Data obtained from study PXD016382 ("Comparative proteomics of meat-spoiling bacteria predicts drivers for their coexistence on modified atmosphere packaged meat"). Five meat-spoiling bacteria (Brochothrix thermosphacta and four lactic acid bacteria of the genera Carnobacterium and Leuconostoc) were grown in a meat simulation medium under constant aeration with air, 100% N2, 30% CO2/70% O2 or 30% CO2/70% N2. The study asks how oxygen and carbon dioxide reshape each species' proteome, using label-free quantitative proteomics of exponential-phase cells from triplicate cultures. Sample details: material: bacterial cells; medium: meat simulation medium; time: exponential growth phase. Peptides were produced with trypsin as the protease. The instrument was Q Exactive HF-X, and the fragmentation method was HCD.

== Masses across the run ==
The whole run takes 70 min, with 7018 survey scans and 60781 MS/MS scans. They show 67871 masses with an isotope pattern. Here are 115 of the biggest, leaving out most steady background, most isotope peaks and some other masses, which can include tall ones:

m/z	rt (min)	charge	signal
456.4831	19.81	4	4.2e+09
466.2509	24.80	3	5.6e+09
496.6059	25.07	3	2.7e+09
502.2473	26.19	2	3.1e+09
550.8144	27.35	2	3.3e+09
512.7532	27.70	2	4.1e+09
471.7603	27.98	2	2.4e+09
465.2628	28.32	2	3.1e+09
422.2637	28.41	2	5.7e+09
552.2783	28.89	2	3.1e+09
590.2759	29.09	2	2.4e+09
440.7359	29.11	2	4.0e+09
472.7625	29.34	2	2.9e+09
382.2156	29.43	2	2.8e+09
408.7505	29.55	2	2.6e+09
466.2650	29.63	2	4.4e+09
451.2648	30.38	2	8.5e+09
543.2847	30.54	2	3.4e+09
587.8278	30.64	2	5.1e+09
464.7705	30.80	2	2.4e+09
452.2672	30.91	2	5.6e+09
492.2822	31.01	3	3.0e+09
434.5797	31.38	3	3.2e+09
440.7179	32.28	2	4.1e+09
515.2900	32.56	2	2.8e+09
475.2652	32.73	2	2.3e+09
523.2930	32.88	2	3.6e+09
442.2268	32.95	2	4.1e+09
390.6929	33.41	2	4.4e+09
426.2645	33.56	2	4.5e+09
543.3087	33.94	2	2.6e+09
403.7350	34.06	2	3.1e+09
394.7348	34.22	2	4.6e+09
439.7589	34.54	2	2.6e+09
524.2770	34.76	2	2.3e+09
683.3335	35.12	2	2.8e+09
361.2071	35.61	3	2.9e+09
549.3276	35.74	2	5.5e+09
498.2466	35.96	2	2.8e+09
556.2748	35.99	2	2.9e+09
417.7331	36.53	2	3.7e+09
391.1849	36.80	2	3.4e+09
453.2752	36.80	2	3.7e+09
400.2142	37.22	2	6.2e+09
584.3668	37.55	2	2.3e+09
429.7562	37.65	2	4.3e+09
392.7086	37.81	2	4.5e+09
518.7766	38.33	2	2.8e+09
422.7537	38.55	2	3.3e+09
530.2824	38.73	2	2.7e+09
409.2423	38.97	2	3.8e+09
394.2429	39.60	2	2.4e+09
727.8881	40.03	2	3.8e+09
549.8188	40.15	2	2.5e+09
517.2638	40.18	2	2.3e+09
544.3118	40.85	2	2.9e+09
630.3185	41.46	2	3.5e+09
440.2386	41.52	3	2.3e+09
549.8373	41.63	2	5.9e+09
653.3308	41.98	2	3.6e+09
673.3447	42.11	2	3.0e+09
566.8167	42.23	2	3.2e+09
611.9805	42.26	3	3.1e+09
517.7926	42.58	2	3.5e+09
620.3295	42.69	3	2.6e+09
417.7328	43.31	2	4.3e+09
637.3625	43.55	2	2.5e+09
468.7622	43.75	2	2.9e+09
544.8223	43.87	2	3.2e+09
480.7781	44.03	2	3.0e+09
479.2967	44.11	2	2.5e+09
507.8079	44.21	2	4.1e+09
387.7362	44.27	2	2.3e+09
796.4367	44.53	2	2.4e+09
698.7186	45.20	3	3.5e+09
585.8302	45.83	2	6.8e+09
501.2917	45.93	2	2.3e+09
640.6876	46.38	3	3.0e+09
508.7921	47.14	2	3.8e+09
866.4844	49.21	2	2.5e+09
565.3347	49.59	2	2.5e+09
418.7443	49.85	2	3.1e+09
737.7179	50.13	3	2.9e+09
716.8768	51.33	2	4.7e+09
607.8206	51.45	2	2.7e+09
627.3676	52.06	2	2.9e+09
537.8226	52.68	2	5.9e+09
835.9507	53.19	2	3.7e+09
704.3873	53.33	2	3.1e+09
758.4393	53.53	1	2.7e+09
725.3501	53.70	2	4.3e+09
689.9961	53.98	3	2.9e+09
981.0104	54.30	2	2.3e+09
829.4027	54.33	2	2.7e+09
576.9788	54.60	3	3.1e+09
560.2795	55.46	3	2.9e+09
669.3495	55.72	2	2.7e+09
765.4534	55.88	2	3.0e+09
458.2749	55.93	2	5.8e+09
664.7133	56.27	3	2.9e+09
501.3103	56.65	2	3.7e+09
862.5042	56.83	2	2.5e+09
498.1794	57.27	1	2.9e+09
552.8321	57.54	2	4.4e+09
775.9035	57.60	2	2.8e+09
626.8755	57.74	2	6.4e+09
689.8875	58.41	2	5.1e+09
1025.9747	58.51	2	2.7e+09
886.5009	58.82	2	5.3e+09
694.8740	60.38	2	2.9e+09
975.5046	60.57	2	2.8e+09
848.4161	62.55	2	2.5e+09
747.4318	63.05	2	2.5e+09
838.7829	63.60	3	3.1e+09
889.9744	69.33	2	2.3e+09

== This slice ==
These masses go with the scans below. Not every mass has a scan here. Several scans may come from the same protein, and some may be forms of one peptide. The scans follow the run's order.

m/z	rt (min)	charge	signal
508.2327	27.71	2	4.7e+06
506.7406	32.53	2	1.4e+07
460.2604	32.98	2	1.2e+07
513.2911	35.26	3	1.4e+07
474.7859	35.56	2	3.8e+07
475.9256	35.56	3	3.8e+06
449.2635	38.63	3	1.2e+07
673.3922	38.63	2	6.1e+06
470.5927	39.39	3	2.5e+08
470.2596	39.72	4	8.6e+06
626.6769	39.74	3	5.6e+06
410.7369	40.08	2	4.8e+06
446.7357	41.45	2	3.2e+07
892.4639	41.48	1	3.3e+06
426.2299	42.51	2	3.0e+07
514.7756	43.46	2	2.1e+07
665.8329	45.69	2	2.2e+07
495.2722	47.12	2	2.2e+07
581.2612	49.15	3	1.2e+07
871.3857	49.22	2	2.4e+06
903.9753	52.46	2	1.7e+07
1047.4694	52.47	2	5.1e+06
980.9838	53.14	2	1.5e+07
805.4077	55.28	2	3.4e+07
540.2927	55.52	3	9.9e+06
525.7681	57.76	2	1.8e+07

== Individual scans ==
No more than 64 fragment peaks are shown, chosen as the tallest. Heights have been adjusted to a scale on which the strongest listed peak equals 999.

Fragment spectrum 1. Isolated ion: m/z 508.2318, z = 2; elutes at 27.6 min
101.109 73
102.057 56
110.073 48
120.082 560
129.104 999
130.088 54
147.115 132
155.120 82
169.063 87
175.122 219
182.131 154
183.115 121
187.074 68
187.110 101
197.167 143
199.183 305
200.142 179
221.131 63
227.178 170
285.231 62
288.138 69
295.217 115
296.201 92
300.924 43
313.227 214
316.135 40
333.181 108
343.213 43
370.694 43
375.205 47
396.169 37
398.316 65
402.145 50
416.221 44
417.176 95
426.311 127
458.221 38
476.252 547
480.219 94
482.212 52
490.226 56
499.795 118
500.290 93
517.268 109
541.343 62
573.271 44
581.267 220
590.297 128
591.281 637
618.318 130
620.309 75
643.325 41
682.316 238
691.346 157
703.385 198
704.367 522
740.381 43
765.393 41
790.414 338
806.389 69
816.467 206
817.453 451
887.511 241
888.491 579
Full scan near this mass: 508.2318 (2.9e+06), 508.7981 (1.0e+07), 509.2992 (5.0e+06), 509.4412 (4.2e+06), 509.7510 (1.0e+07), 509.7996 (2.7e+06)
Explained peaks:
y1 147.115
y3 333.181
y4 480.219
y5 581.267
y6 682.316
b2 187.074
y1-H2O 129.104
y1-NH3 130.088
y4-CH4SO 416.221
y5-CH4SO 517.268
y6-CH4SO 618.318
b2-H2O 169.063
b3-H2O 316.135
a1 102.057
imm(K) 101.109
imm(F) 120.082
Suggested sequence: EGFTTM(+15.99)GEK - firm
Source protein: Bifunctional glycosyltransferase family 2 protein/CDP-glycerol:glycerophosphate glycerophosphotransferase (KII88_09650, A0AB35G1R0)
Probably co-isolated: KAILNTAER, 2+, precursor 508.30. Ions: y1 175.122, b2 200.142, b3 313.227, y3 375.205, b4 426.311, y4 476.252, y5 590.297, y6 703.385, y7 816.467, y8 887.511

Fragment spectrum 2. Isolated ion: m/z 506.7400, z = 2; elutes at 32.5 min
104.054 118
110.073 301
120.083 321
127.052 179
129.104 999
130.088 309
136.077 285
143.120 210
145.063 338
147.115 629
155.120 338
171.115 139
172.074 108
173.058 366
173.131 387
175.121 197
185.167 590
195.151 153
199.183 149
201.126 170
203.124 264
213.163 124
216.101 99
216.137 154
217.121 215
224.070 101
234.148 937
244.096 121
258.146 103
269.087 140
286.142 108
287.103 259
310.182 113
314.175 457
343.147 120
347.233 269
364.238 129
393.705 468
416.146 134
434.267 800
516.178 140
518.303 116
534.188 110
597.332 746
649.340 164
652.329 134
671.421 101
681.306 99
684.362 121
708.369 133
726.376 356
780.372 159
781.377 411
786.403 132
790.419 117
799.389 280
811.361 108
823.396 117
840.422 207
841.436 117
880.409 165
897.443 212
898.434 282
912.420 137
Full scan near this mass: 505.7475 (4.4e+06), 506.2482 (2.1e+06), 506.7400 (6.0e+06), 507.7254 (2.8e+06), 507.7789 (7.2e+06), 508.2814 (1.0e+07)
Explained peaks:
y1 147.115
y2 234.148
y3 347.233
y4 434.267
y5 597.332
y6 726.376
y7 840.422
y8 897.443
b2 173.058
b3 287.103
b4 416.146
y1-H2O 129.104
y1-NH3 130.088
y2-H2O 216.137
y2-NH3 217.121
y6-H2O 708.369
y7-NH3 823.396
y8-NH3 880.409
a2 145.063
GN internal 172.074
SL-CO internal 173.131
SL internal 201.126
NE-CO internal 216.101
NE internal 244.096
imm(Y) 136.077
Suggested sequence: N(+0.98)GNEYSLSK - firm
Source protein: Bifunctional glycosyltransferase family 2 protein/CDP-glycerol:glycerophosphate glycerophosphotransferase (KII88_09650, A0AB35G1R0)

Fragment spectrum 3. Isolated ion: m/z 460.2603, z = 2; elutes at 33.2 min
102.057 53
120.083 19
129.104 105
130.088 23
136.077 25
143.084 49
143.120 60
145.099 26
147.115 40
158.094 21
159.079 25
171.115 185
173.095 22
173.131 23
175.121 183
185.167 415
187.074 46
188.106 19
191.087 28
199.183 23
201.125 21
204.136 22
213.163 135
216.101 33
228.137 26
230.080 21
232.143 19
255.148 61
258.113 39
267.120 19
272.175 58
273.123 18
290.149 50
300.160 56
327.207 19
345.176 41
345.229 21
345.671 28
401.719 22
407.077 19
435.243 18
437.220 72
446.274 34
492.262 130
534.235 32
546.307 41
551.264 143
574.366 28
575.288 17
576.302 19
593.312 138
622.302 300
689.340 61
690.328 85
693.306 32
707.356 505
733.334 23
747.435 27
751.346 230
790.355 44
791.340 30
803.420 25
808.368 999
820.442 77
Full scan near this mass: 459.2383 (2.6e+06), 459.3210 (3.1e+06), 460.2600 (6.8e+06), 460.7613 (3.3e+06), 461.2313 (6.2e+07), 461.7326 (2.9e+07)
Explained peaks:
y1 175.121
y2 272.175
y3 435.243
y4 492.262
y5 593.312
y6 707.356
y7 820.442
b2 213.163
b3 327.207
y1-NH3 158.094
y2-NH3 255.148
y6-H2O 689.340
y6-NH3 690.328
y6-H2O++ 345.176
y6-NH3++ 345.671
y7-NH3 803.420
y7-H2O++ 401.719
a2 185.167
NTG internal 273.123
imm(Y) 136.077
Suggested sequence: VLNTGYPR - firm
Source protein: Bifunctional glycosyltransferase family 2 protein/CDP-glycerol:glycerophosphate glycerophosphotransferase (KII88_09650, A0AB35G1R0)

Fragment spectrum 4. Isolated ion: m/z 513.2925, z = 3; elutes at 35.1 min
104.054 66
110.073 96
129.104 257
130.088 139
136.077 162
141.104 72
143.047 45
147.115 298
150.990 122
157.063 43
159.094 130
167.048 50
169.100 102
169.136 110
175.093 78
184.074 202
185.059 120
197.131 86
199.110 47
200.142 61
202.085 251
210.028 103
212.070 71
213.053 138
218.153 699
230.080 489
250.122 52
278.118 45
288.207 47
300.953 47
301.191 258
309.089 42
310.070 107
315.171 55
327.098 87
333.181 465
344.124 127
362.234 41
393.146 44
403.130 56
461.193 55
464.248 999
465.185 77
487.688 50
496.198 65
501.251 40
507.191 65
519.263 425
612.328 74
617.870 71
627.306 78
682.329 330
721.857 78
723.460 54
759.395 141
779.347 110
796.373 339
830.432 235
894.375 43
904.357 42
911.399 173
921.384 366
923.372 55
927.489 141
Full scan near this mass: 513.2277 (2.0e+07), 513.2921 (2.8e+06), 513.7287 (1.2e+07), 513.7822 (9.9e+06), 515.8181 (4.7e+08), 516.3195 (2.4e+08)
Explained peaks:
y1 147.115
y6 723.460
y6++ 362.234
y11++ 617.870
y1-NH3 130.088
a2 175.093
imm(M) 104.054
imm(H) 110.073
Suggested sequence: MATPTIAEPHTLKK - tentative
Source protein: Bifunctional glycosyltransferase family 2 protein/CDP-glycerol:glycerophosphate glycerophosphotransferase (KII88_09650, A0AB35G1R0), if the peptide is right

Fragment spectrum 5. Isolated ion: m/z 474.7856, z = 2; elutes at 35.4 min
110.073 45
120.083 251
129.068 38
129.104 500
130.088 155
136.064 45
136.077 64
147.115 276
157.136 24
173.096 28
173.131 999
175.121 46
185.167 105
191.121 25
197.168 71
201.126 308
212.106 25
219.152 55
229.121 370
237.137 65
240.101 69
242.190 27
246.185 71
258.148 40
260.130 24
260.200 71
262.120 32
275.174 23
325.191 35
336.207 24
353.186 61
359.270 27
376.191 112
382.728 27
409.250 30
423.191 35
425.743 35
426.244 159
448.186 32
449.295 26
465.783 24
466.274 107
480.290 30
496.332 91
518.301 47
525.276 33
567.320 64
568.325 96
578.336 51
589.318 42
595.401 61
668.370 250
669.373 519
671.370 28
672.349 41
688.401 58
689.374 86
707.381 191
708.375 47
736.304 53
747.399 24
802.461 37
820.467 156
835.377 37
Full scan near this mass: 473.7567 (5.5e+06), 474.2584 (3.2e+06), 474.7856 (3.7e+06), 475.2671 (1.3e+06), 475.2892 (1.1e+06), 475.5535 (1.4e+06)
Explained peaks:
y1 147.115
y2 260.200
y5 578.336
y6 707.381
y7 820.467
b2 242.190
b6 689.374
b7 802.461
y1-H2O 129.104
y1-NH3 130.088
b5-NH3 525.276
b6-NH3 672.349
p-H2O++ 465.783
p-NH3++ 466.274
EGNF internal 448.186
imm(F) 120.083
Suggested sequence: KIEGNFLK - firm
Source protein: Bifunctional glycosyltransferase family 2 protein/CDP-glycerol:glycerophosphate glycerophosphotransferase (KII88_09650, A0AB35G1R0)

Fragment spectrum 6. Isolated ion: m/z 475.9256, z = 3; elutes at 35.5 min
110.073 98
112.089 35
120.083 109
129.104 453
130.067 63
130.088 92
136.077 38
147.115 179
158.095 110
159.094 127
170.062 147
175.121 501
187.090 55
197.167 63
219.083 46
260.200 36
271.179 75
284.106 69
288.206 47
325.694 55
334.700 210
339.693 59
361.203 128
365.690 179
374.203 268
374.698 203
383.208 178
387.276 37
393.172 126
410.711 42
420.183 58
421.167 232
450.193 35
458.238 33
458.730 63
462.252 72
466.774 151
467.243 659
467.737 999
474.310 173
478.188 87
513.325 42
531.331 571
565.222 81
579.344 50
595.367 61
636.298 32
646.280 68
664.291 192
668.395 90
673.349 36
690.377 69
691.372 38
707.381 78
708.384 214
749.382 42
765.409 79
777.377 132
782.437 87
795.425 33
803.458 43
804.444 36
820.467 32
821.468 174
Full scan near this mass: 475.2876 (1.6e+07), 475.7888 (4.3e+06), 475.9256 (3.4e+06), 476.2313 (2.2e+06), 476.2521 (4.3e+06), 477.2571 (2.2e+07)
Explained peaks:
y1 147.115
y2 260.200
y5 595.367
b2 219.083
y1-H2O 129.104
y1-NH3 130.088
y6-NH3 707.381
imm(H) 110.073
Suggested sequence: M(+15.99)ATPTIAEPHTLK - good
Source protein: Bifunctional glycosyltransferase family 2 protein/CDP-glycerol:glycerophosphate glycerophosphotransferase (KII88_09650, A0AB35G1R0)

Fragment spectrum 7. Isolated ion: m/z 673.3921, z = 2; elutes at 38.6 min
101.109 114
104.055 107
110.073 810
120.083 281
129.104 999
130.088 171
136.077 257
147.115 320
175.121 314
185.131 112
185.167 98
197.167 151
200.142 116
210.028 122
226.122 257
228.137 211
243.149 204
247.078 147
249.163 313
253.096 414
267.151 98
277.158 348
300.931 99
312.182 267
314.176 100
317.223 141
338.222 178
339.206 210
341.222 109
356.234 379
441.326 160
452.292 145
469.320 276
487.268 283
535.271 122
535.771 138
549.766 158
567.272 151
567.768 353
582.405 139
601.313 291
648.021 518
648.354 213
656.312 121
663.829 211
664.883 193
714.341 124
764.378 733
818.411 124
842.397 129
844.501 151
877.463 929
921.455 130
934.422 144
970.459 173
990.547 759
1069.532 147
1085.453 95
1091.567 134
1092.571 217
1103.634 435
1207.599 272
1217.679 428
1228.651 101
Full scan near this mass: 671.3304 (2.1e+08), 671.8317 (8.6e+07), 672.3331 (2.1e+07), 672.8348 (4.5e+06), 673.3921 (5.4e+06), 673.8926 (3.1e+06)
Explained peaks:
y1 175.121
y4 487.268
y5 601.313
y6 764.378
y7 877.463
y8 990.547
y9 1103.634
y10 1217.679
b2 243.149
b3 356.234
b4 469.320
b5 582.405
b2-NH3 226.122
b3-H2O 338.222
b3-NH3 339.206
b4-NH3 452.292
a1 101.109
a4 441.326
p-NH3++ 664.883
NII internal 341.222
imm(Y) 136.077
Suggested sequence: KNIIIYNPTNR - firm
Source protein: Bifunctional glycosyltransferase family 2 protein/CDP-glycerol:glycerophosphate glycerophosphotransferase (KII88_09650, A0AB35G1R0)
Probably co-isolated: YLVQQTWDHR, 2+, precursor 673.35. Ions: b2 277.158, y2 312.182, y5 714.341, y6 842.397, y7 970.459, y8 1069.532

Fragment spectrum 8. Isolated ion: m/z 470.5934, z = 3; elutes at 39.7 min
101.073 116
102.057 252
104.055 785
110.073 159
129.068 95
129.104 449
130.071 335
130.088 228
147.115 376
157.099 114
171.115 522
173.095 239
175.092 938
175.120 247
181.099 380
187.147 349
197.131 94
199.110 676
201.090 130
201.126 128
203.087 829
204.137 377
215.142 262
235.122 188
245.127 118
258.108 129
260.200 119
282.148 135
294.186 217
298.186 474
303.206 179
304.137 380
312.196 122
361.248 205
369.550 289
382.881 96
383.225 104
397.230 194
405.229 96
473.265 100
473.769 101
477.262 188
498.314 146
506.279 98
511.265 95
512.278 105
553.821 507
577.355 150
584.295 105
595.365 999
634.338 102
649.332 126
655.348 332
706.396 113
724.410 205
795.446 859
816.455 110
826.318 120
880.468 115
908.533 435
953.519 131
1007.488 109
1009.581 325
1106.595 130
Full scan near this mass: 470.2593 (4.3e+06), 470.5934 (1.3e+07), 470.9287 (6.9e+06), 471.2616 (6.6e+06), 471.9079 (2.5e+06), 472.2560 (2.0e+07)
Against scan 6, this peptide measures about 16.00 Da lighter. Recurring here: scan 6's y1, y2 and y5. Moved by the same mass: that scan's b2 to 203.087.
Explained peaks:
y1 147.115
y2 260.200
y3 361.248
y4 498.314
y5 595.365
y5++ 298.186
y6 724.410
y7 795.446
y8 908.533
y9 1009.581
y10++ 553.821
y10+++ 369.550
b2 203.087
b3 304.137
y1-H2O 129.104
y1-NH3 130.088
y5-H2O 577.355
y6-H2O 706.396
a2 175.092
TP-CO internal 171.115
AT internal 173.095
TP-H2O internal 181.099
TI-CO internal 187.147
TI-H2O internal 197.131
TP internal 199.110
AE internal 201.090
TI internal 215.142
PH internal 235.122
PTI-H2O internal 294.186
PTI internal 312.196
PTIAE internal 512.278
imm(E) 102.057
imm(M) 104.055
imm(H) 110.073
Suggested sequence: MATPTIAEPHTLK - firm
Source protein: Bifunctional glycosyltransferase family 2 protein/CDP-glycerol:glycerophosphate glycerophosphotransferase (KII88_09650, A0AB35G1R0)

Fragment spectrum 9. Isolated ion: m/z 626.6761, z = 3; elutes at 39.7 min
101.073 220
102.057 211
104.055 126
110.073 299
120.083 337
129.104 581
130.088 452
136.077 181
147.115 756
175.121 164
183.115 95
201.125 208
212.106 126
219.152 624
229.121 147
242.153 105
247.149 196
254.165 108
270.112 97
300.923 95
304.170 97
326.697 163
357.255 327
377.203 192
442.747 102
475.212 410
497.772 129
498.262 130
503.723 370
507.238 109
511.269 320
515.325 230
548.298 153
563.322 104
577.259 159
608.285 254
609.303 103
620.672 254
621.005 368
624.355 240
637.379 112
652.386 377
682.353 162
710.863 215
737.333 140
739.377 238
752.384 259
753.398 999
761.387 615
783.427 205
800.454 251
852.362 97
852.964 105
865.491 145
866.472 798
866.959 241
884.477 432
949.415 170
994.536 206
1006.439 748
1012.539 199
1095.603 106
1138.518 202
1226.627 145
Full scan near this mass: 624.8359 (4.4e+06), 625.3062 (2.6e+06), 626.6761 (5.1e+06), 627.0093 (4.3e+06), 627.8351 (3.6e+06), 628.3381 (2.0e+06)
Explained peaks:
y1 147.115
y3 357.255
y5 515.325
y6 652.386
y6++ 326.697
y7 783.427
y8 884.477
y8++ 442.747
y9 1012.539
b2 254.165
b4 511.269
b5 624.355
b6 753.398
b6++ 377.203
b8 994.536
b8++ 497.772
b9 1095.603
b9++ 548.298
b10 1226.627
b11++ 682.353
b12++ 710.863
b13++ 761.387
y1-H2O 129.104
y1-NH3 130.088
y9-NH3++ 498.262
b5-NH3++ 304.170
b13-H2O++ 752.384
p-H2O+++ 620.672
p-NH3+++ 621.005
QL internal 242.153
imm(Q) 101.073
imm(E) 102.057
imm(M) 104.055
imm(H) 110.073
Suggested sequence: RPEQLEIQTMHGTPLK - firm
Source protein: Bifunctional glycosyltransferase family 2 protein/CDP-glycerol:glycerophosphate glycerophosphotransferase (KII88_09650, A0AB35G1R0)
Probably co-isolated: VFGPDETMSNR, 2+, precursor 626.79. Ions: y1 175.121, b2 247.149, y4 507.238, y6 737.333, y7 852.362, y8 949.415, y9 1006.439

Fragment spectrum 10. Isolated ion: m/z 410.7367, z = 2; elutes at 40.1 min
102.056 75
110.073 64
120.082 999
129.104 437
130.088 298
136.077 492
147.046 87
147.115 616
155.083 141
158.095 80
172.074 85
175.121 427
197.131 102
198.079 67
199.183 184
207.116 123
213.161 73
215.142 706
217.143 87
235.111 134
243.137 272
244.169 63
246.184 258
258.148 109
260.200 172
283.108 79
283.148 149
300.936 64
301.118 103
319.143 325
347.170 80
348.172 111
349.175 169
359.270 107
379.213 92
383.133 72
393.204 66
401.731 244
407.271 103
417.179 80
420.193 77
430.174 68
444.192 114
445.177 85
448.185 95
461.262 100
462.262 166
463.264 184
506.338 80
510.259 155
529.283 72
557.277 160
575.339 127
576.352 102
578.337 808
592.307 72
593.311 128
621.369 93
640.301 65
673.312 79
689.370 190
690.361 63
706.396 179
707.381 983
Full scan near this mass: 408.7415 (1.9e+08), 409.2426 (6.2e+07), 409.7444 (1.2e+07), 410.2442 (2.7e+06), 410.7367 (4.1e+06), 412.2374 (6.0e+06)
Compared with scan 5, the neutral mass is about 128.10 Da lighter. Recurring here: that scan's y1, y2, y5 and y6.
Explained peaks:
y1 147.115
y2 260.200
y3 407.271
y5 578.337
y6 707.381
b2 243.137
y1-H2O 129.104
y1-NH3 130.088
y6-H2O 689.370
y6-NH3 690.361
a2 215.142
p-H2O++ 401.731
GN internal 172.074
EGN-H2O internal 283.108
EGN internal 301.118
GNF internal 319.143
EGNF internal 448.185
imm(E) 102.056
imm(F) 120.082
Suggested sequence: IEGNFLK - good
Source protein: Bifunctional glycosyltransferase family 2 protein/CDP-glycerol:glycerophosphate glycerophosphotransferase (KII88_09650, A0AB35G1R0)

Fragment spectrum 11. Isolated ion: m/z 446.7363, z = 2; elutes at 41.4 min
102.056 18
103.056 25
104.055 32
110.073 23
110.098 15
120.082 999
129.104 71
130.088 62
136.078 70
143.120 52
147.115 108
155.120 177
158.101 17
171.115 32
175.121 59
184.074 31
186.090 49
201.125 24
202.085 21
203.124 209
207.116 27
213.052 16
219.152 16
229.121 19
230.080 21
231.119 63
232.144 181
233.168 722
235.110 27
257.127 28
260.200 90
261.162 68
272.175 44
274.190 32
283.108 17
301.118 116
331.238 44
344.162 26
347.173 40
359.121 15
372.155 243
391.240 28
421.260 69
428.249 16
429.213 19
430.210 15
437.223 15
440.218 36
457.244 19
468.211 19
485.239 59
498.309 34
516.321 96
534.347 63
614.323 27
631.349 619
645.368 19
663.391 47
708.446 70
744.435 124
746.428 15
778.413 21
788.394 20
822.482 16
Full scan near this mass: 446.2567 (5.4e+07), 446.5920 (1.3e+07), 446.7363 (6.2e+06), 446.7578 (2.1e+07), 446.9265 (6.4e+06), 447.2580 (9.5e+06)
Explained peaks:
y1 175.121
y2 274.190
y3 421.260
y4 534.347
y5 663.391
y6 778.413
b2 230.080
b3 359.121
b2-NH3 213.052
a2 202.085
imm(E) 102.056
imm(F) 120.082
Suggested sequence: NDELFVR - firm
Source protein: Bifunctional glycosyltransferase family 2 protein/CDP-glycerol:glycerophosphate glycerophosphotransferase (KII88_09650, A0AB35G1R0)

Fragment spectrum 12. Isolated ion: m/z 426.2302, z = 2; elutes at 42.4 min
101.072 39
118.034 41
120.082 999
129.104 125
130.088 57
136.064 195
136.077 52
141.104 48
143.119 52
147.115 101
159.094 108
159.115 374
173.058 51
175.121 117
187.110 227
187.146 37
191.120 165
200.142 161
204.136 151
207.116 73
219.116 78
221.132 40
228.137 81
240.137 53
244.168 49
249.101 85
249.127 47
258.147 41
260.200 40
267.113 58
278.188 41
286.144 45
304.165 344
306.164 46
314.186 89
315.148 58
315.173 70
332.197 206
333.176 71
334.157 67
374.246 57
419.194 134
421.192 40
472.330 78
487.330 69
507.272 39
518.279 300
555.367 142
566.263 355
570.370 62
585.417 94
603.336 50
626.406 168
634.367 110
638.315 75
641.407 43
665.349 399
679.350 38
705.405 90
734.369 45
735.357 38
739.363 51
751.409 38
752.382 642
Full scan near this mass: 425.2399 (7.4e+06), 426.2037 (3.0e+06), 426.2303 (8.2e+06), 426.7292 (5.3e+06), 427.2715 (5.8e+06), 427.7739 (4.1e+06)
Explained peaks:
y1 147.115
y2 204.136
y3 332.197
y4 518.279
y5 665.349
y5++ 333.176
y6 752.382
b2 187.110
y1-H2O 129.104
y1-NH3 130.088
y3-H2O 314.186
y3-NH3 315.173
y6-H2O 734.369
y6-NH3 735.357
a2 159.115
FW-CO internal 306.164
WQ internal 315.148
FW internal 334.157
SFW internal 421.192
imm(Q) 101.072
imm(F) 120.082
imm(W) 159.094
Suggested sequence: VSFWQGK - firm
Source protein: Bifunctional glycosyltransferase family 2 protein/CDP-glycerol:glycerophosphate glycerophosphotransferase (KII88_09650, A0AB35G1R0)
Probably co-isolated: DGLFDER, 2+, precursor 426.20. Ions: b2 173.058, y1 175.121, b3 286.144, y2 304.165, y3 419.194, y4 566.263, y5 679.350

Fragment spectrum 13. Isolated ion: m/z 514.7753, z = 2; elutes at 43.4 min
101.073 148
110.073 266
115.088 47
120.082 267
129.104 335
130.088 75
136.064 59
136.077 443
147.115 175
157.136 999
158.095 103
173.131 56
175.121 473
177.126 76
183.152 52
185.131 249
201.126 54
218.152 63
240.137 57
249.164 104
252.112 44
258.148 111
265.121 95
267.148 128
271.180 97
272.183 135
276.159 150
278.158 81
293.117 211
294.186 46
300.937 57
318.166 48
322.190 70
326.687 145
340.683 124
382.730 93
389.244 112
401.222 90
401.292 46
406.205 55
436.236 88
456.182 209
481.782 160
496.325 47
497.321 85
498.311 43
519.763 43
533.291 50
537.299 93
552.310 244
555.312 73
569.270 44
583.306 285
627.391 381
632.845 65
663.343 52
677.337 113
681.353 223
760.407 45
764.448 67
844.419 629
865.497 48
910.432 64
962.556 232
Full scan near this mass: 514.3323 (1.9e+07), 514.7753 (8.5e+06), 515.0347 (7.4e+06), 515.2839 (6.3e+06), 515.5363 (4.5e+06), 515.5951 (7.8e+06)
Explained peaks:
y1 147.115
y2 276.159
y3 389.244
y4 552.310
y5 681.353
y6 844.419
b2 185.131
y1-H2O 129.104
y1-NH3 130.088
y2-H2O 258.148
y5-H2O 663.343
a2 157.136
LYE internal 406.205
YEY internal 456.182
LYEY internal 569.270
imm(Y) 136.077
Suggested sequence: ALYEYIEK - firm
Source protein: Bifunctional glycosyltransferase family 2 protein/CDP-glycerol:glycerophosphate glycerophosphotransferase (KII88_09650, A0AB35G1R0)
Probably co-isolated: ALHNFPISSQPTHPELIR, 4+, precursor 515.03. Ions: y1 175.121, b3 322.190, y3 401.292, b4 436.236, b5 583.306, y5 627.391, y6 764.448, y7 865.497, y8 962.556

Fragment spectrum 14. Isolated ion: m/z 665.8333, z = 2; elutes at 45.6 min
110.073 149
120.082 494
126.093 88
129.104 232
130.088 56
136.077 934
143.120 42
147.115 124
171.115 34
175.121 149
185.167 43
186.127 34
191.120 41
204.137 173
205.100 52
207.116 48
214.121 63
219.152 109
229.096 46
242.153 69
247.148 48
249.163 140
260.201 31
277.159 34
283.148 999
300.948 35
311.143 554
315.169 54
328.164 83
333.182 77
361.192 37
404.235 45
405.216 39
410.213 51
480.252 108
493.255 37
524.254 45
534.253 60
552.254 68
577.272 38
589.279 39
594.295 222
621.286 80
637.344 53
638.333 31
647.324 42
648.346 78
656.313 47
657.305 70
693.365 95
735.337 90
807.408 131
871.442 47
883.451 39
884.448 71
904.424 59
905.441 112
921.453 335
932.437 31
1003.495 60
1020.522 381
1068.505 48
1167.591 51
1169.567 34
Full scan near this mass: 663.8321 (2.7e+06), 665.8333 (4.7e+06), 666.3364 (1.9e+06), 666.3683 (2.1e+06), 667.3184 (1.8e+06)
Explained peaks:
y1 147.115
y2 204.137
y3 333.182
y4 480.252
y5 594.295
y6 693.365
y7 807.408
y8 921.453
y9 1020.522
y10 1167.591
b2 311.143
b3 410.213
b4 524.254
y1-H2O 129.104
y1-NH3 130.088
y2-H2O 186.127
y3-H2O 315.169
y5-NH3 577.272
y8-NH3 904.424
y9-NH3 1003.495
a2 283.148
VN internal 214.121
FV-CO internal 219.152
NN internal 229.096
FV internal 247.148
VNN internal 328.164
FVN internal 361.192
imm(F) 120.082
imm(Y) 136.077
Suggested sequence: YFVNNVNFEGK - firm
Source protein: Bifunctional glycosyltransferase family 2 protein/CDP-glycerol:glycerophosphate glycerophosphotransferase (KII88_09650, A0AB35G1R0)

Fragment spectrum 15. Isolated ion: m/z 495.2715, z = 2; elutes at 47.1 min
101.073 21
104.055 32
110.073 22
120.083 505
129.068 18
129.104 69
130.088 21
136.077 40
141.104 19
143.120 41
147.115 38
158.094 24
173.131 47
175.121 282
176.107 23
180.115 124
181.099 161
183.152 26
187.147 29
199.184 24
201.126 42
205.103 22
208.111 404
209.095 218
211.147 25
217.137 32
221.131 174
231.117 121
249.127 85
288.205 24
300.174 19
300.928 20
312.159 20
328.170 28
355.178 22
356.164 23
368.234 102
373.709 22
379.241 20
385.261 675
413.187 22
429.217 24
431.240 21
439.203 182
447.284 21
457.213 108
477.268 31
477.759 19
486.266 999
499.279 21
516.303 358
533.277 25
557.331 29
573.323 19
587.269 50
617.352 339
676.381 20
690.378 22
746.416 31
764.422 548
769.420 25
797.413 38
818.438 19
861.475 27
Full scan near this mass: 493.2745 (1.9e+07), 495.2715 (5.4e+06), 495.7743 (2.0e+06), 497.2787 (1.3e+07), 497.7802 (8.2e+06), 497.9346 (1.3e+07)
Explained peaks:
y1 175.121
y2 288.205
y3 385.261
y4 516.303
y5 617.352
y6 764.422
y7 861.475
y7++ 431.240
y1-NH3 158.094
y3-NH3 368.234
y4-NH3 499.279
y5-H2O++ 300.174
y6-H2O 746.416
y6-H2O++ 373.709
b2-H2O 208.111
b2-NH3 209.095
b3-H2O 355.178
b3-NH3 356.164
b4-NH3 457.213
b5-H2O 587.269
b7-H2O 797.413
a1 101.073
p-H2O++ 486.266
PL-CO internal 183.152
PL internal 211.147
FT-CO internal 221.131
FT-H2O internal 231.117
FT internal 249.127
imm(M) 104.055
imm(F) 120.083
Suggested sequence: QPFTMPLR - firm
Source protein: Bifunctional glycosyltransferase family 2 protein/CDP-glycerol:glycerophosphate glycerophosphotransferase (KII88_09650, A0AB35G1R0)

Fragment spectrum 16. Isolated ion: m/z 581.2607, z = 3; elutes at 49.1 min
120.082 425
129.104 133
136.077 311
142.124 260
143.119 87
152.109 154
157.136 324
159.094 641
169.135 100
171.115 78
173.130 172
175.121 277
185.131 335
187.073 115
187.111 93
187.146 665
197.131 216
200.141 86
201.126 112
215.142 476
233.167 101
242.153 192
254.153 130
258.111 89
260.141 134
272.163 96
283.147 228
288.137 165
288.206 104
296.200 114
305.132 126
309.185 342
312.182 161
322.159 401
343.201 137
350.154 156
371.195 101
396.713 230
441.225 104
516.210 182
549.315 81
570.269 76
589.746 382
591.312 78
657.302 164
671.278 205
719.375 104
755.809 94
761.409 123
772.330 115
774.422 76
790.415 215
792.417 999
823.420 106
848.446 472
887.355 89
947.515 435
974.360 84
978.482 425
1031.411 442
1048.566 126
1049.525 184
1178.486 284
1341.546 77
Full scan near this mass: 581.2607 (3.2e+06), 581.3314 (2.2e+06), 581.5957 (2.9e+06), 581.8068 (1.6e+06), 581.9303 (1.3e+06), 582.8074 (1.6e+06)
Explained peaks:
y1 175.121
y2 312.182
y3 441.225
y4 570.269
y5 657.302
y6 772.330
y7 887.355
y9 1031.411
y9++ 516.210
y10 1178.486
y10++ 589.746
y11 1341.546
y11++ 671.278
b2 215.142
y12-NH3++ 755.809
b2-H2O 197.131
a2 187.146
imm(F) 120.082
imm(Y) 136.077
imm(W) 159.094
Suggested sequence: LTWYFGSDDSEEHR - firm
Source protein: Bifunctional glycosyltransferase family 2 protein/CDP-glycerol:glycerophosphate glycerophosphotransferase (KII88_09650, A0AB35G1R0)
Probably co-isolated: LAGEPFMIER, 2+, precursor 581.81. Ions: b2 185.131, b3 242.153, b4 371.195, y6 792.417, y8 978.482, y9 1049.525

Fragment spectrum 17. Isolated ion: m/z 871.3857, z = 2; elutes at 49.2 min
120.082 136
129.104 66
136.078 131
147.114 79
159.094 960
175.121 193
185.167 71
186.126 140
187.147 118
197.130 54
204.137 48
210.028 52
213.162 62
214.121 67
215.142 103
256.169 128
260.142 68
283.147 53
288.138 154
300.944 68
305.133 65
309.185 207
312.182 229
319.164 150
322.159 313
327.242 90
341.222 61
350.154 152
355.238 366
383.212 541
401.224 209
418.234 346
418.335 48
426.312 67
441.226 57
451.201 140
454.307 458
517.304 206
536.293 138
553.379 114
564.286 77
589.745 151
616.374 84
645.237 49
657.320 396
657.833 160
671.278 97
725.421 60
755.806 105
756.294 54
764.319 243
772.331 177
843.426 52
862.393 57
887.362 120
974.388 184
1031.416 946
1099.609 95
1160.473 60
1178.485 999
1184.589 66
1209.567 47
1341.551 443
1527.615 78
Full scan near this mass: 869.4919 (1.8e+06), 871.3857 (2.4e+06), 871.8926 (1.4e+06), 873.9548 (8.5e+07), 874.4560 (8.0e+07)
Same neutral mass as scan 16, in a different charge state and at about the same time. Shared peaks include that scan's y3, y6, y7, y9, y10, y10++, y11 and y11++.
Explained peaks:
y1 175.121
y2 312.182
y3 441.226
y6 772.331
y7 887.362
y8 974.388
y9 1031.416
y10 1178.485
y10++ 589.745
y11 1341.551
y11++ 671.278
y12++ 764.319
b2 215.142
b3 401.224
b4 564.286
y10-H2O 1160.473
y12-NH3++ 755.806
b2-H2O 197.130
b3-H2O 383.212
a2 187.147
a4 536.293
TW-CO internal 260.142
TW internal 288.138
WY-CO internal 322.159
WY internal 350.154
TWY internal 451.201
imm(F) 120.082
imm(Y) 136.078
imm(W) 159.094
Suggested sequence: LTWYFGSDDSEEHR - firm
Source protein: Bifunctional glycosyltransferase family 2 protein/CDP-glycerol:glycerophosphate glycerophosphotransferase (KII88_09650, A0AB35G1R0)

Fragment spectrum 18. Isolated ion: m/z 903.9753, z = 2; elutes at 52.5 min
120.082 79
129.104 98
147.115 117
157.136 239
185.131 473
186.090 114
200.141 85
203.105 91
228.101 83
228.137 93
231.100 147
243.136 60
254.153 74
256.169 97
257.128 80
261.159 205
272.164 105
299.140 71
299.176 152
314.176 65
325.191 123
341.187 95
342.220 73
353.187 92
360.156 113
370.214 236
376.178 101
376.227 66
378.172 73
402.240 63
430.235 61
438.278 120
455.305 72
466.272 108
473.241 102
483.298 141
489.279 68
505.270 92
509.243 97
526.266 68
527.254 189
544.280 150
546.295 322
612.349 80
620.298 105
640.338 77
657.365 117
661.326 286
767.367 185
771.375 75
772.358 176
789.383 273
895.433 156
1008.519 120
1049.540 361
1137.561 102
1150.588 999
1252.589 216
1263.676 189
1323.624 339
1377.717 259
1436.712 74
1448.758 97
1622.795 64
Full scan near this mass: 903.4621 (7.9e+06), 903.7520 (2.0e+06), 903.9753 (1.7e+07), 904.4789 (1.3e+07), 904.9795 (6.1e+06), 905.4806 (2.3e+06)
Explained peaks:
y1 147.115
y2 261.159
y5 546.295
y6 661.326
y7 789.383
y9 1049.540
y10 1150.588
y11 1263.676
y12 1377.717
y13 1448.758
b2 185.131
b3 272.164
b5 430.235
b6 544.280
b7 657.365
y1-H2O 129.104
y7-H2O 771.375
y7-NH3 772.358
b3-H2O 254.153
b4-H2O 341.187
b6-H2O 526.266
b6-NH3 527.254
b7-NH3 640.338
a2 157.136
a5 402.240
AN internal 186.090
NI-CO internal 200.141
NI internal 228.137
ANI internal 299.176
SSAN internal 360.156
imm(F) 120.082
Suggested sequence: LASSANITFIQDGLDNK - firm
Source protein: Bifunctional glycosyltransferase family 2 protein/CDP-glycerol:glycerophosphate glycerophosphotransferase (KII88_09650, A0AB35G1R0)

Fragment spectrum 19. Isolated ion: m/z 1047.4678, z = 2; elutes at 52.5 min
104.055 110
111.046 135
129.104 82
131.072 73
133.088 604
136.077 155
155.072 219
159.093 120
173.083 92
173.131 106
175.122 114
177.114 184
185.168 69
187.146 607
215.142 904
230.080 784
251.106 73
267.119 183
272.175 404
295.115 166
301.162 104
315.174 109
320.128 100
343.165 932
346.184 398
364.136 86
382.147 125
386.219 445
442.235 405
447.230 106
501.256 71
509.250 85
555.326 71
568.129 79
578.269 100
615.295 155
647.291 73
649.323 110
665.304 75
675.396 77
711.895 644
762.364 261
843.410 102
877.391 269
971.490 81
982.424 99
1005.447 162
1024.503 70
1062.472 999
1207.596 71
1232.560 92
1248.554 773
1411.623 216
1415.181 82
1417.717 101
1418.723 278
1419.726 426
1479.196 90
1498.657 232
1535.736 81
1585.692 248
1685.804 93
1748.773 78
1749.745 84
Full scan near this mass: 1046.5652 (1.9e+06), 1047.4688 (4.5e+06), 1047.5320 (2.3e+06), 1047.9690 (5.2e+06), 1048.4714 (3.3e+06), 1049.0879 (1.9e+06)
Explained peaks:
y1 175.122
y2 272.175
y3 386.219
y5 615.295
y6 762.364
y7 877.391
y8 1005.447
y9 1062.472
y10 1248.554
y11 1411.623
y12 1498.657
y13 1585.692
b2 215.142
b3 346.184
b4 509.250
b5-H2O 578.269
b6-H2O 665.304
a2 187.146
ND internal 230.080
YS internal 251.106
MY-CO internal 267.119
MY internal 295.115
MYS-H2O internal 364.136
MYS internal 382.147
imm(M) 104.055
imm(Y) 136.077
imm(W) 159.093
Suggested sequence: TIMYSSYWGQDFNDNPR - firm
Source protein: Bifunctional glycosyltransferase family 2 protein/CDP-glycerol:glycerophosphate glycerophosphotransferase (KII88_09650, A0AB35G1R0)

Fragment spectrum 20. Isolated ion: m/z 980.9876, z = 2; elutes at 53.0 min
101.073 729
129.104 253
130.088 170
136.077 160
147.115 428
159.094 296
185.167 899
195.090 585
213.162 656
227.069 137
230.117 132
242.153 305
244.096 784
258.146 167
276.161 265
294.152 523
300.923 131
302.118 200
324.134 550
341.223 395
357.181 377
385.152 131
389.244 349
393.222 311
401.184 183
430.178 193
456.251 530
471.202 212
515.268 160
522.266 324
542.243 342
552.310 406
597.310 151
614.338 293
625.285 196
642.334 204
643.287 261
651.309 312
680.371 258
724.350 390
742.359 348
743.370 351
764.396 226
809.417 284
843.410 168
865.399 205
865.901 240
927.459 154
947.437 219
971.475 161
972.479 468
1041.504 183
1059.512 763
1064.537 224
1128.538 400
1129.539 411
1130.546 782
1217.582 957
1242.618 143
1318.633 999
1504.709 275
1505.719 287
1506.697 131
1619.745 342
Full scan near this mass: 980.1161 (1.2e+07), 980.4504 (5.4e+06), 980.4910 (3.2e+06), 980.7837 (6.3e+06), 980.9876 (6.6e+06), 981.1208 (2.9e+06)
Explained peaks:
y1 147.115
y2 276.161
y3 389.244
y4 552.310
y5 680.371
y6 809.417
y7 972.479
y8 1059.512
y9 1130.546
y10 1217.582
y11 1318.633
y12 1504.709
y13 1619.745
b2 213.162
b3 341.223
b4 456.251
b5 642.334
y1-H2O 129.104
y1-NH3 130.088
y2-H2O 258.146
y8-H2O 1041.504
y11-NH3++ 651.309
y14-H2O++ 865.399
a2 185.167
a5 614.338
p-H2O++ 971.475
LQ internal 242.153
QD internal 244.096
DW internal 302.118
LQD internal 357.181
QDW internal 430.178
imm(Q) 101.073
imm(Y) 136.077
imm(W) 159.094
y14-H2O++ 13C 865.901
y12 13C 1505.719
Suggested sequence: VLQDWTSASYEQYLEK via the M+1 peak - firm
Source protein: Bifunctional glycosyltransferase family 2 protein/CDP-glycerol:glycerophosphate glycerophosphotransferase (KII88_09650, A0AB35G1R0)

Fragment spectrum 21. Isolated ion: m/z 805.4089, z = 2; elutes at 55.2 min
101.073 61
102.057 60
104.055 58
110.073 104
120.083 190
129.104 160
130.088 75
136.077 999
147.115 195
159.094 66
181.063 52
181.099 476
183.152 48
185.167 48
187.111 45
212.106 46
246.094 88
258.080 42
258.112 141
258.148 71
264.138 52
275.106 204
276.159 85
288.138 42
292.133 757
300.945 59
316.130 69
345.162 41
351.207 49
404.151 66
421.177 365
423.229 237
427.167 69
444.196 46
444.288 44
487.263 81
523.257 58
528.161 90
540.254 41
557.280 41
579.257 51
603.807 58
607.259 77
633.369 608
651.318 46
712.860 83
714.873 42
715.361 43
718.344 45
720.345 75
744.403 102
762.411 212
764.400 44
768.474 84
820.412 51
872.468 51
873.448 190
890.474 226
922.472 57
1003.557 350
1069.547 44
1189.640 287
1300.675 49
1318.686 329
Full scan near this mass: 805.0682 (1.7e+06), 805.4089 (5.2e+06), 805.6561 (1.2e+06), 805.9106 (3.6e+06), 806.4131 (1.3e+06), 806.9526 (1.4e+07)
Explained peaks:
y1 147.115
y2 276.159
y3 423.229
y5 633.369
y6 762.411
y7 890.474
y8 1003.557
y9 1189.640
y10 1318.686
b2 292.133
b3 421.177
b4 607.259
b5 720.345
y1-H2O 129.104
y1-NH3 130.088
y2-H2O 258.148
y6-H2O 744.403
y7-H2O 872.468
y7-NH3 873.448
y10-H2O 1300.675
y11-H2O++ 714.873
y11-NH3++ 715.361
b2-NH3 275.106
b3-NH3 404.151
a2 264.138
QE internal 258.112
QEW internal 444.196
EPIF internal 487.263
QEWL internal 557.280
imm(Q) 101.073
imm(E) 102.057
imm(F) 120.083
imm(Y) 136.077
imm(W) 159.094
Suggested sequence: YQEWLQEPIFEK - firm
Source protein: Bifunctional glycosyltransferase family 2 protein/CDP-glycerol:glycerophosphate glycerophosphotransferase (KII88_09650, A0AB35G1R0)

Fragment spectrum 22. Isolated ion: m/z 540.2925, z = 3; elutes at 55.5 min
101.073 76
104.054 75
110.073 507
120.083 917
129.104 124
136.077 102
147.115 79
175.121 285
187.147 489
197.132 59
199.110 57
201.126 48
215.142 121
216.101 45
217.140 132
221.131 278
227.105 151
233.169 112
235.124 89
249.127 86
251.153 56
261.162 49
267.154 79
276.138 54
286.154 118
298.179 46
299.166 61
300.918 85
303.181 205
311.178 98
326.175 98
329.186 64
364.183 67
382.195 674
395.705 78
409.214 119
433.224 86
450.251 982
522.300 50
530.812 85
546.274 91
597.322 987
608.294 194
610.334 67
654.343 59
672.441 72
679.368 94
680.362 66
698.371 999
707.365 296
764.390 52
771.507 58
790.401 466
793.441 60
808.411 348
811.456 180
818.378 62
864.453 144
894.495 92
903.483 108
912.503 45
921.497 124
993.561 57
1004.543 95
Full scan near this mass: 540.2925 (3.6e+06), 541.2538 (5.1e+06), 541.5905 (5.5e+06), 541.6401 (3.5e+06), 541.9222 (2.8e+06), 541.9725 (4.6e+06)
Explained peaks:
y1 175.121
y2 303.181
y3 450.251
y4 597.322
y4++ 299.166
y5 698.371
y6 811.456
y7 912.503
b3 382.195
b5 608.294
b6 707.365
b7 808.411
b8 921.497
y2-NH3 286.154
y3-NH3 433.224
y5-H2O 680.362
y6-H2O 793.441
y7-H2O 894.495
y8-H2O 993.561
y10-H2O++ 610.334
b3-H2O 364.183
b7-H2O 790.401
b7-H2O++ 395.705
b8-H2O 903.483
b9-H2O 1004.543
a2 217.140
a6 679.368
TL-CO internal 187.147
TL-H2O internal 197.132
PE-CO internal 199.110
VT internal 201.126
TL internal 215.142
TF-CO internal 221.131
PE internal 227.105
HP internal 235.124
TF internal 249.127
LH internal 251.153
FQ internal 276.138
PEV internal 326.175
imm(Q) 101.073
imm(M) 104.054
imm(H) 110.073
imm(F) 120.083
Suggested sequence: MLHPEVTLTFFQR - firm
Source protein: Bifunctional glycosyltransferase family 2 protein/CDP-glycerol:glycerophosphate glycerophosphotransferase (KII88_09650, A0AB35G1R0)

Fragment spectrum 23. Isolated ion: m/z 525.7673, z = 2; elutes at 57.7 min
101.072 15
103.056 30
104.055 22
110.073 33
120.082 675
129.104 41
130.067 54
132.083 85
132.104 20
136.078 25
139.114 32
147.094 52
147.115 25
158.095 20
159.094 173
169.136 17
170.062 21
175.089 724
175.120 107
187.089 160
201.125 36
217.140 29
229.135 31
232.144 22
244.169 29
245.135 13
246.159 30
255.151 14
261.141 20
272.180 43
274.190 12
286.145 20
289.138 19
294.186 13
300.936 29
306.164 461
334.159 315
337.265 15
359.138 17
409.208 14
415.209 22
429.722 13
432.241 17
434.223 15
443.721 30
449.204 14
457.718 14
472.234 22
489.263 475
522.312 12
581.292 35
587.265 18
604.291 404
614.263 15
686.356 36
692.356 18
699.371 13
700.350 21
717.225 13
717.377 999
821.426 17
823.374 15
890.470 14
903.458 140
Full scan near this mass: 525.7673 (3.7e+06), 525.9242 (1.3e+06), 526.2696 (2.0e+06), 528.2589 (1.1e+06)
Explained peaks:
y1 175.120
y2 246.159
y3 432.241
y4 489.263
y4++ 245.135
y5 604.291
y6 717.377
y7 903.458
b2 334.159
y1-NH3 158.095
y2-NH3 229.135
y3-NH3 415.209
y4-NH3 472.234
y5-NH3 587.265
y6-H2O 699.371
y6-NH3 700.350
y7-NH3++ 443.721
a2 306.164
LDG internal 286.145
DGW internal 359.138
imm(F) 120.082
imm(W) 159.094
Suggested sequence: FWLDGWAR - firm
Source protein: Bifunctional glycosyltransferase family 2 protein/CDP-glycerol:glycerophosphate glycerophosphotransferase (KII88_09650, A0AB35G1R0)

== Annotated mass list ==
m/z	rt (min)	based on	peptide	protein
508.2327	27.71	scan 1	EGFTTM(+15.99)GEK	Bifunctional glycosyltransferase family 2 protein/CDP-glycerol:glycerophosphate glycerophosphotransferase (A0AB35G1R0)
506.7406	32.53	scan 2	N(+0.98)GNEYSLSK	Bifunctional glycosyltransferase family 2 protein/CDP-glycerol:glycerophosphate glycerophosphotransferase (A0AB35G1R0)
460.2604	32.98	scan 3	VLNTGYPR	Bifunctional glycosyltransferase family 2 protein/CDP-glycerol:glycerophosphate glycerophosphotransferase (A0AB35G1R0)
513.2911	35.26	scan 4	MATPTIAEPHTLKK (uncertain)	Bifunctional glycosyltransferase family 2 protein/CDP-glycerol:glycerophosphate glycerophosphotransferase (A0AB35G1R0), if the peptide is right
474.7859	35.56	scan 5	KIEGNFLK	Bifunctional glycosyltransferase family 2 protein/CDP-glycerol:glycerophosphate glycerophosphotransferase (A0AB35G1R0)
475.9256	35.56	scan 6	M(+15.99)ATPTIAEPHTLK	Bifunctional glycosyltransferase family 2 protein/CDP-glycerol:glycerophosphate glycerophosphotransferase (A0AB35G1R0)
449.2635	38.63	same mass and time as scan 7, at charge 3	KNIIIYNPTNR	Bifunctional glycosyltransferase family 2 protein/CDP-glycerol:glycerophosphate glycerophosphotransferase (A0AB35G1R0)
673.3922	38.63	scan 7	KNIIIYNPTNR	Bifunctional glycosyltransferase family 2 protein/CDP-glycerol:glycerophosphate glycerophosphotransferase (A0AB35G1R0)
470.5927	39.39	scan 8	MATPTIAEPHTLK	Bifunctional glycosyltransferase family 2 protein/CDP-glycerol:glycerophosphate glycerophosphotransferase (A0AB35G1R0)
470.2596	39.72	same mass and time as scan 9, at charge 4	RPEQLEIQTMHGTPLK	Bifunctional glycosyltransferase family 2 protein/CDP-glycerol:glycerophosphate glycerophosphotransferase (A0AB35G1R0)
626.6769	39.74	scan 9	RPEQLEIQTMHGTPLK	Bifunctional glycosyltransferase family 2 protein/CDP-glycerol:glycerophosphate glycerophosphotransferase (A0AB35G1R0)
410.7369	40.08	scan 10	IEGNFLK	Bifunctional glycosyltransferase family 2 protein/CDP-glycerol:glycerophosphate glycerophosphotransferase (A0AB35G1R0)
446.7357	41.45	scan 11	NDELFVR	Bifunctional glycosyltransferase family 2 protein/CDP-glycerol:glycerophosphate glycerophosphotransferase (A0AB35G1R0)
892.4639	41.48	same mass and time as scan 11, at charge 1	NDELFVR	Bifunctional glycosyltransferase family 2 protein/CDP-glycerol:glycerophosphate glycerophosphotransferase (A0AB35G1R0)
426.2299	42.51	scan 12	VSFWQGK	Bifunctional glycosyltransferase family 2 protein/CDP-glycerol:glycerophosphate glycerophosphotransferase (A0AB35G1R0)
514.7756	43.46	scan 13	ALYEYIEK	Bifunctional glycosyltransferase family 2 protein/CDP-glycerol:glycerophosphate glycerophosphotransferase (A0AB35G1R0)
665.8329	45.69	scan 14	YFVNNVNFEGK	Bifunctional glycosyltransferase family 2 protein/CDP-glycerol:glycerophosphate glycerophosphotransferase (A0AB35G1R0)
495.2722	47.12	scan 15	QPFTMPLR	Bifunctional glycosyltransferase family 2 protein/CDP-glycerol:glycerophosphate glycerophosphotransferase (A0AB35G1R0)
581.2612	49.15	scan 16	LTWYFGSDDSEEHR	Bifunctional glycosyltransferase family 2 protein/CDP-glycerol:glycerophosphate glycerophosphotransferase (A0AB35G1R0)
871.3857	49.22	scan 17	LTWYFGSDDSEEHR	Bifunctional glycosyltransferase family 2 protein/CDP-glycerol:glycerophosphate glycerophosphotransferase (A0AB35G1R0)
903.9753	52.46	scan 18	LASSANITFIQDGLDNK	Bifunctional glycosyltransferase family 2 protein/CDP-glycerol:glycerophosphate glycerophosphotransferase (A0AB35G1R0)
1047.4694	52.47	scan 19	TIMYSSYWGQDFNDNPR	Bifunctional glycosyltransferase family 2 protein/CDP-glycerol:glycerophosphate glycerophosphotransferase (A0AB35G1R0)
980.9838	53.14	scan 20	VLQDWTSASYEQYLEK via the M+1 peak	Bifunctional glycosyltransferase family 2 protein/CDP-glycerol:glycerophosphate glycerophosphotransferase (A0AB35G1R0)
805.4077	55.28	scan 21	YQEWLQEPIFEK	Bifunctional glycosyltransferase family 2 protein/CDP-glycerol:glycerophosphate glycerophosphotransferase (A0AB35G1R0)
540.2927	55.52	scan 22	MLHPEVTLTFFQR	Bifunctional glycosyltransferase family 2 protein/CDP-glycerol:glycerophosphate glycerophosphotransferase (A0AB35G1R0)
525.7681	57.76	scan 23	FWLDGWAR	Bifunctional glycosyltransferase family 2 protein/CDP-glycerol:glycerophosphate glycerophosphotransferase (A0AB35G1R0)

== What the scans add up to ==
- Scans 1, 2, 3, 5, 6, 7, 8, 9, 10, 11, 12, 13, 14, 15, 16, 17, 18, 19, 20, 21, 22 and 23: 20 peptides of Bifunctional glycosyltransferase family 2 protein/CDP-glycerol:glycerophosphate glycerophosphotransferase (KII88_09650, A0AB35G1R0). These scans cover residues 574-584, 592-600, 636-648, 686-710, 715-722, 742-762, 780-793, 804-856, 898-908, 913-928, 934-949 and 977-991 of its 1184 residues. Scan 4 may belong here too.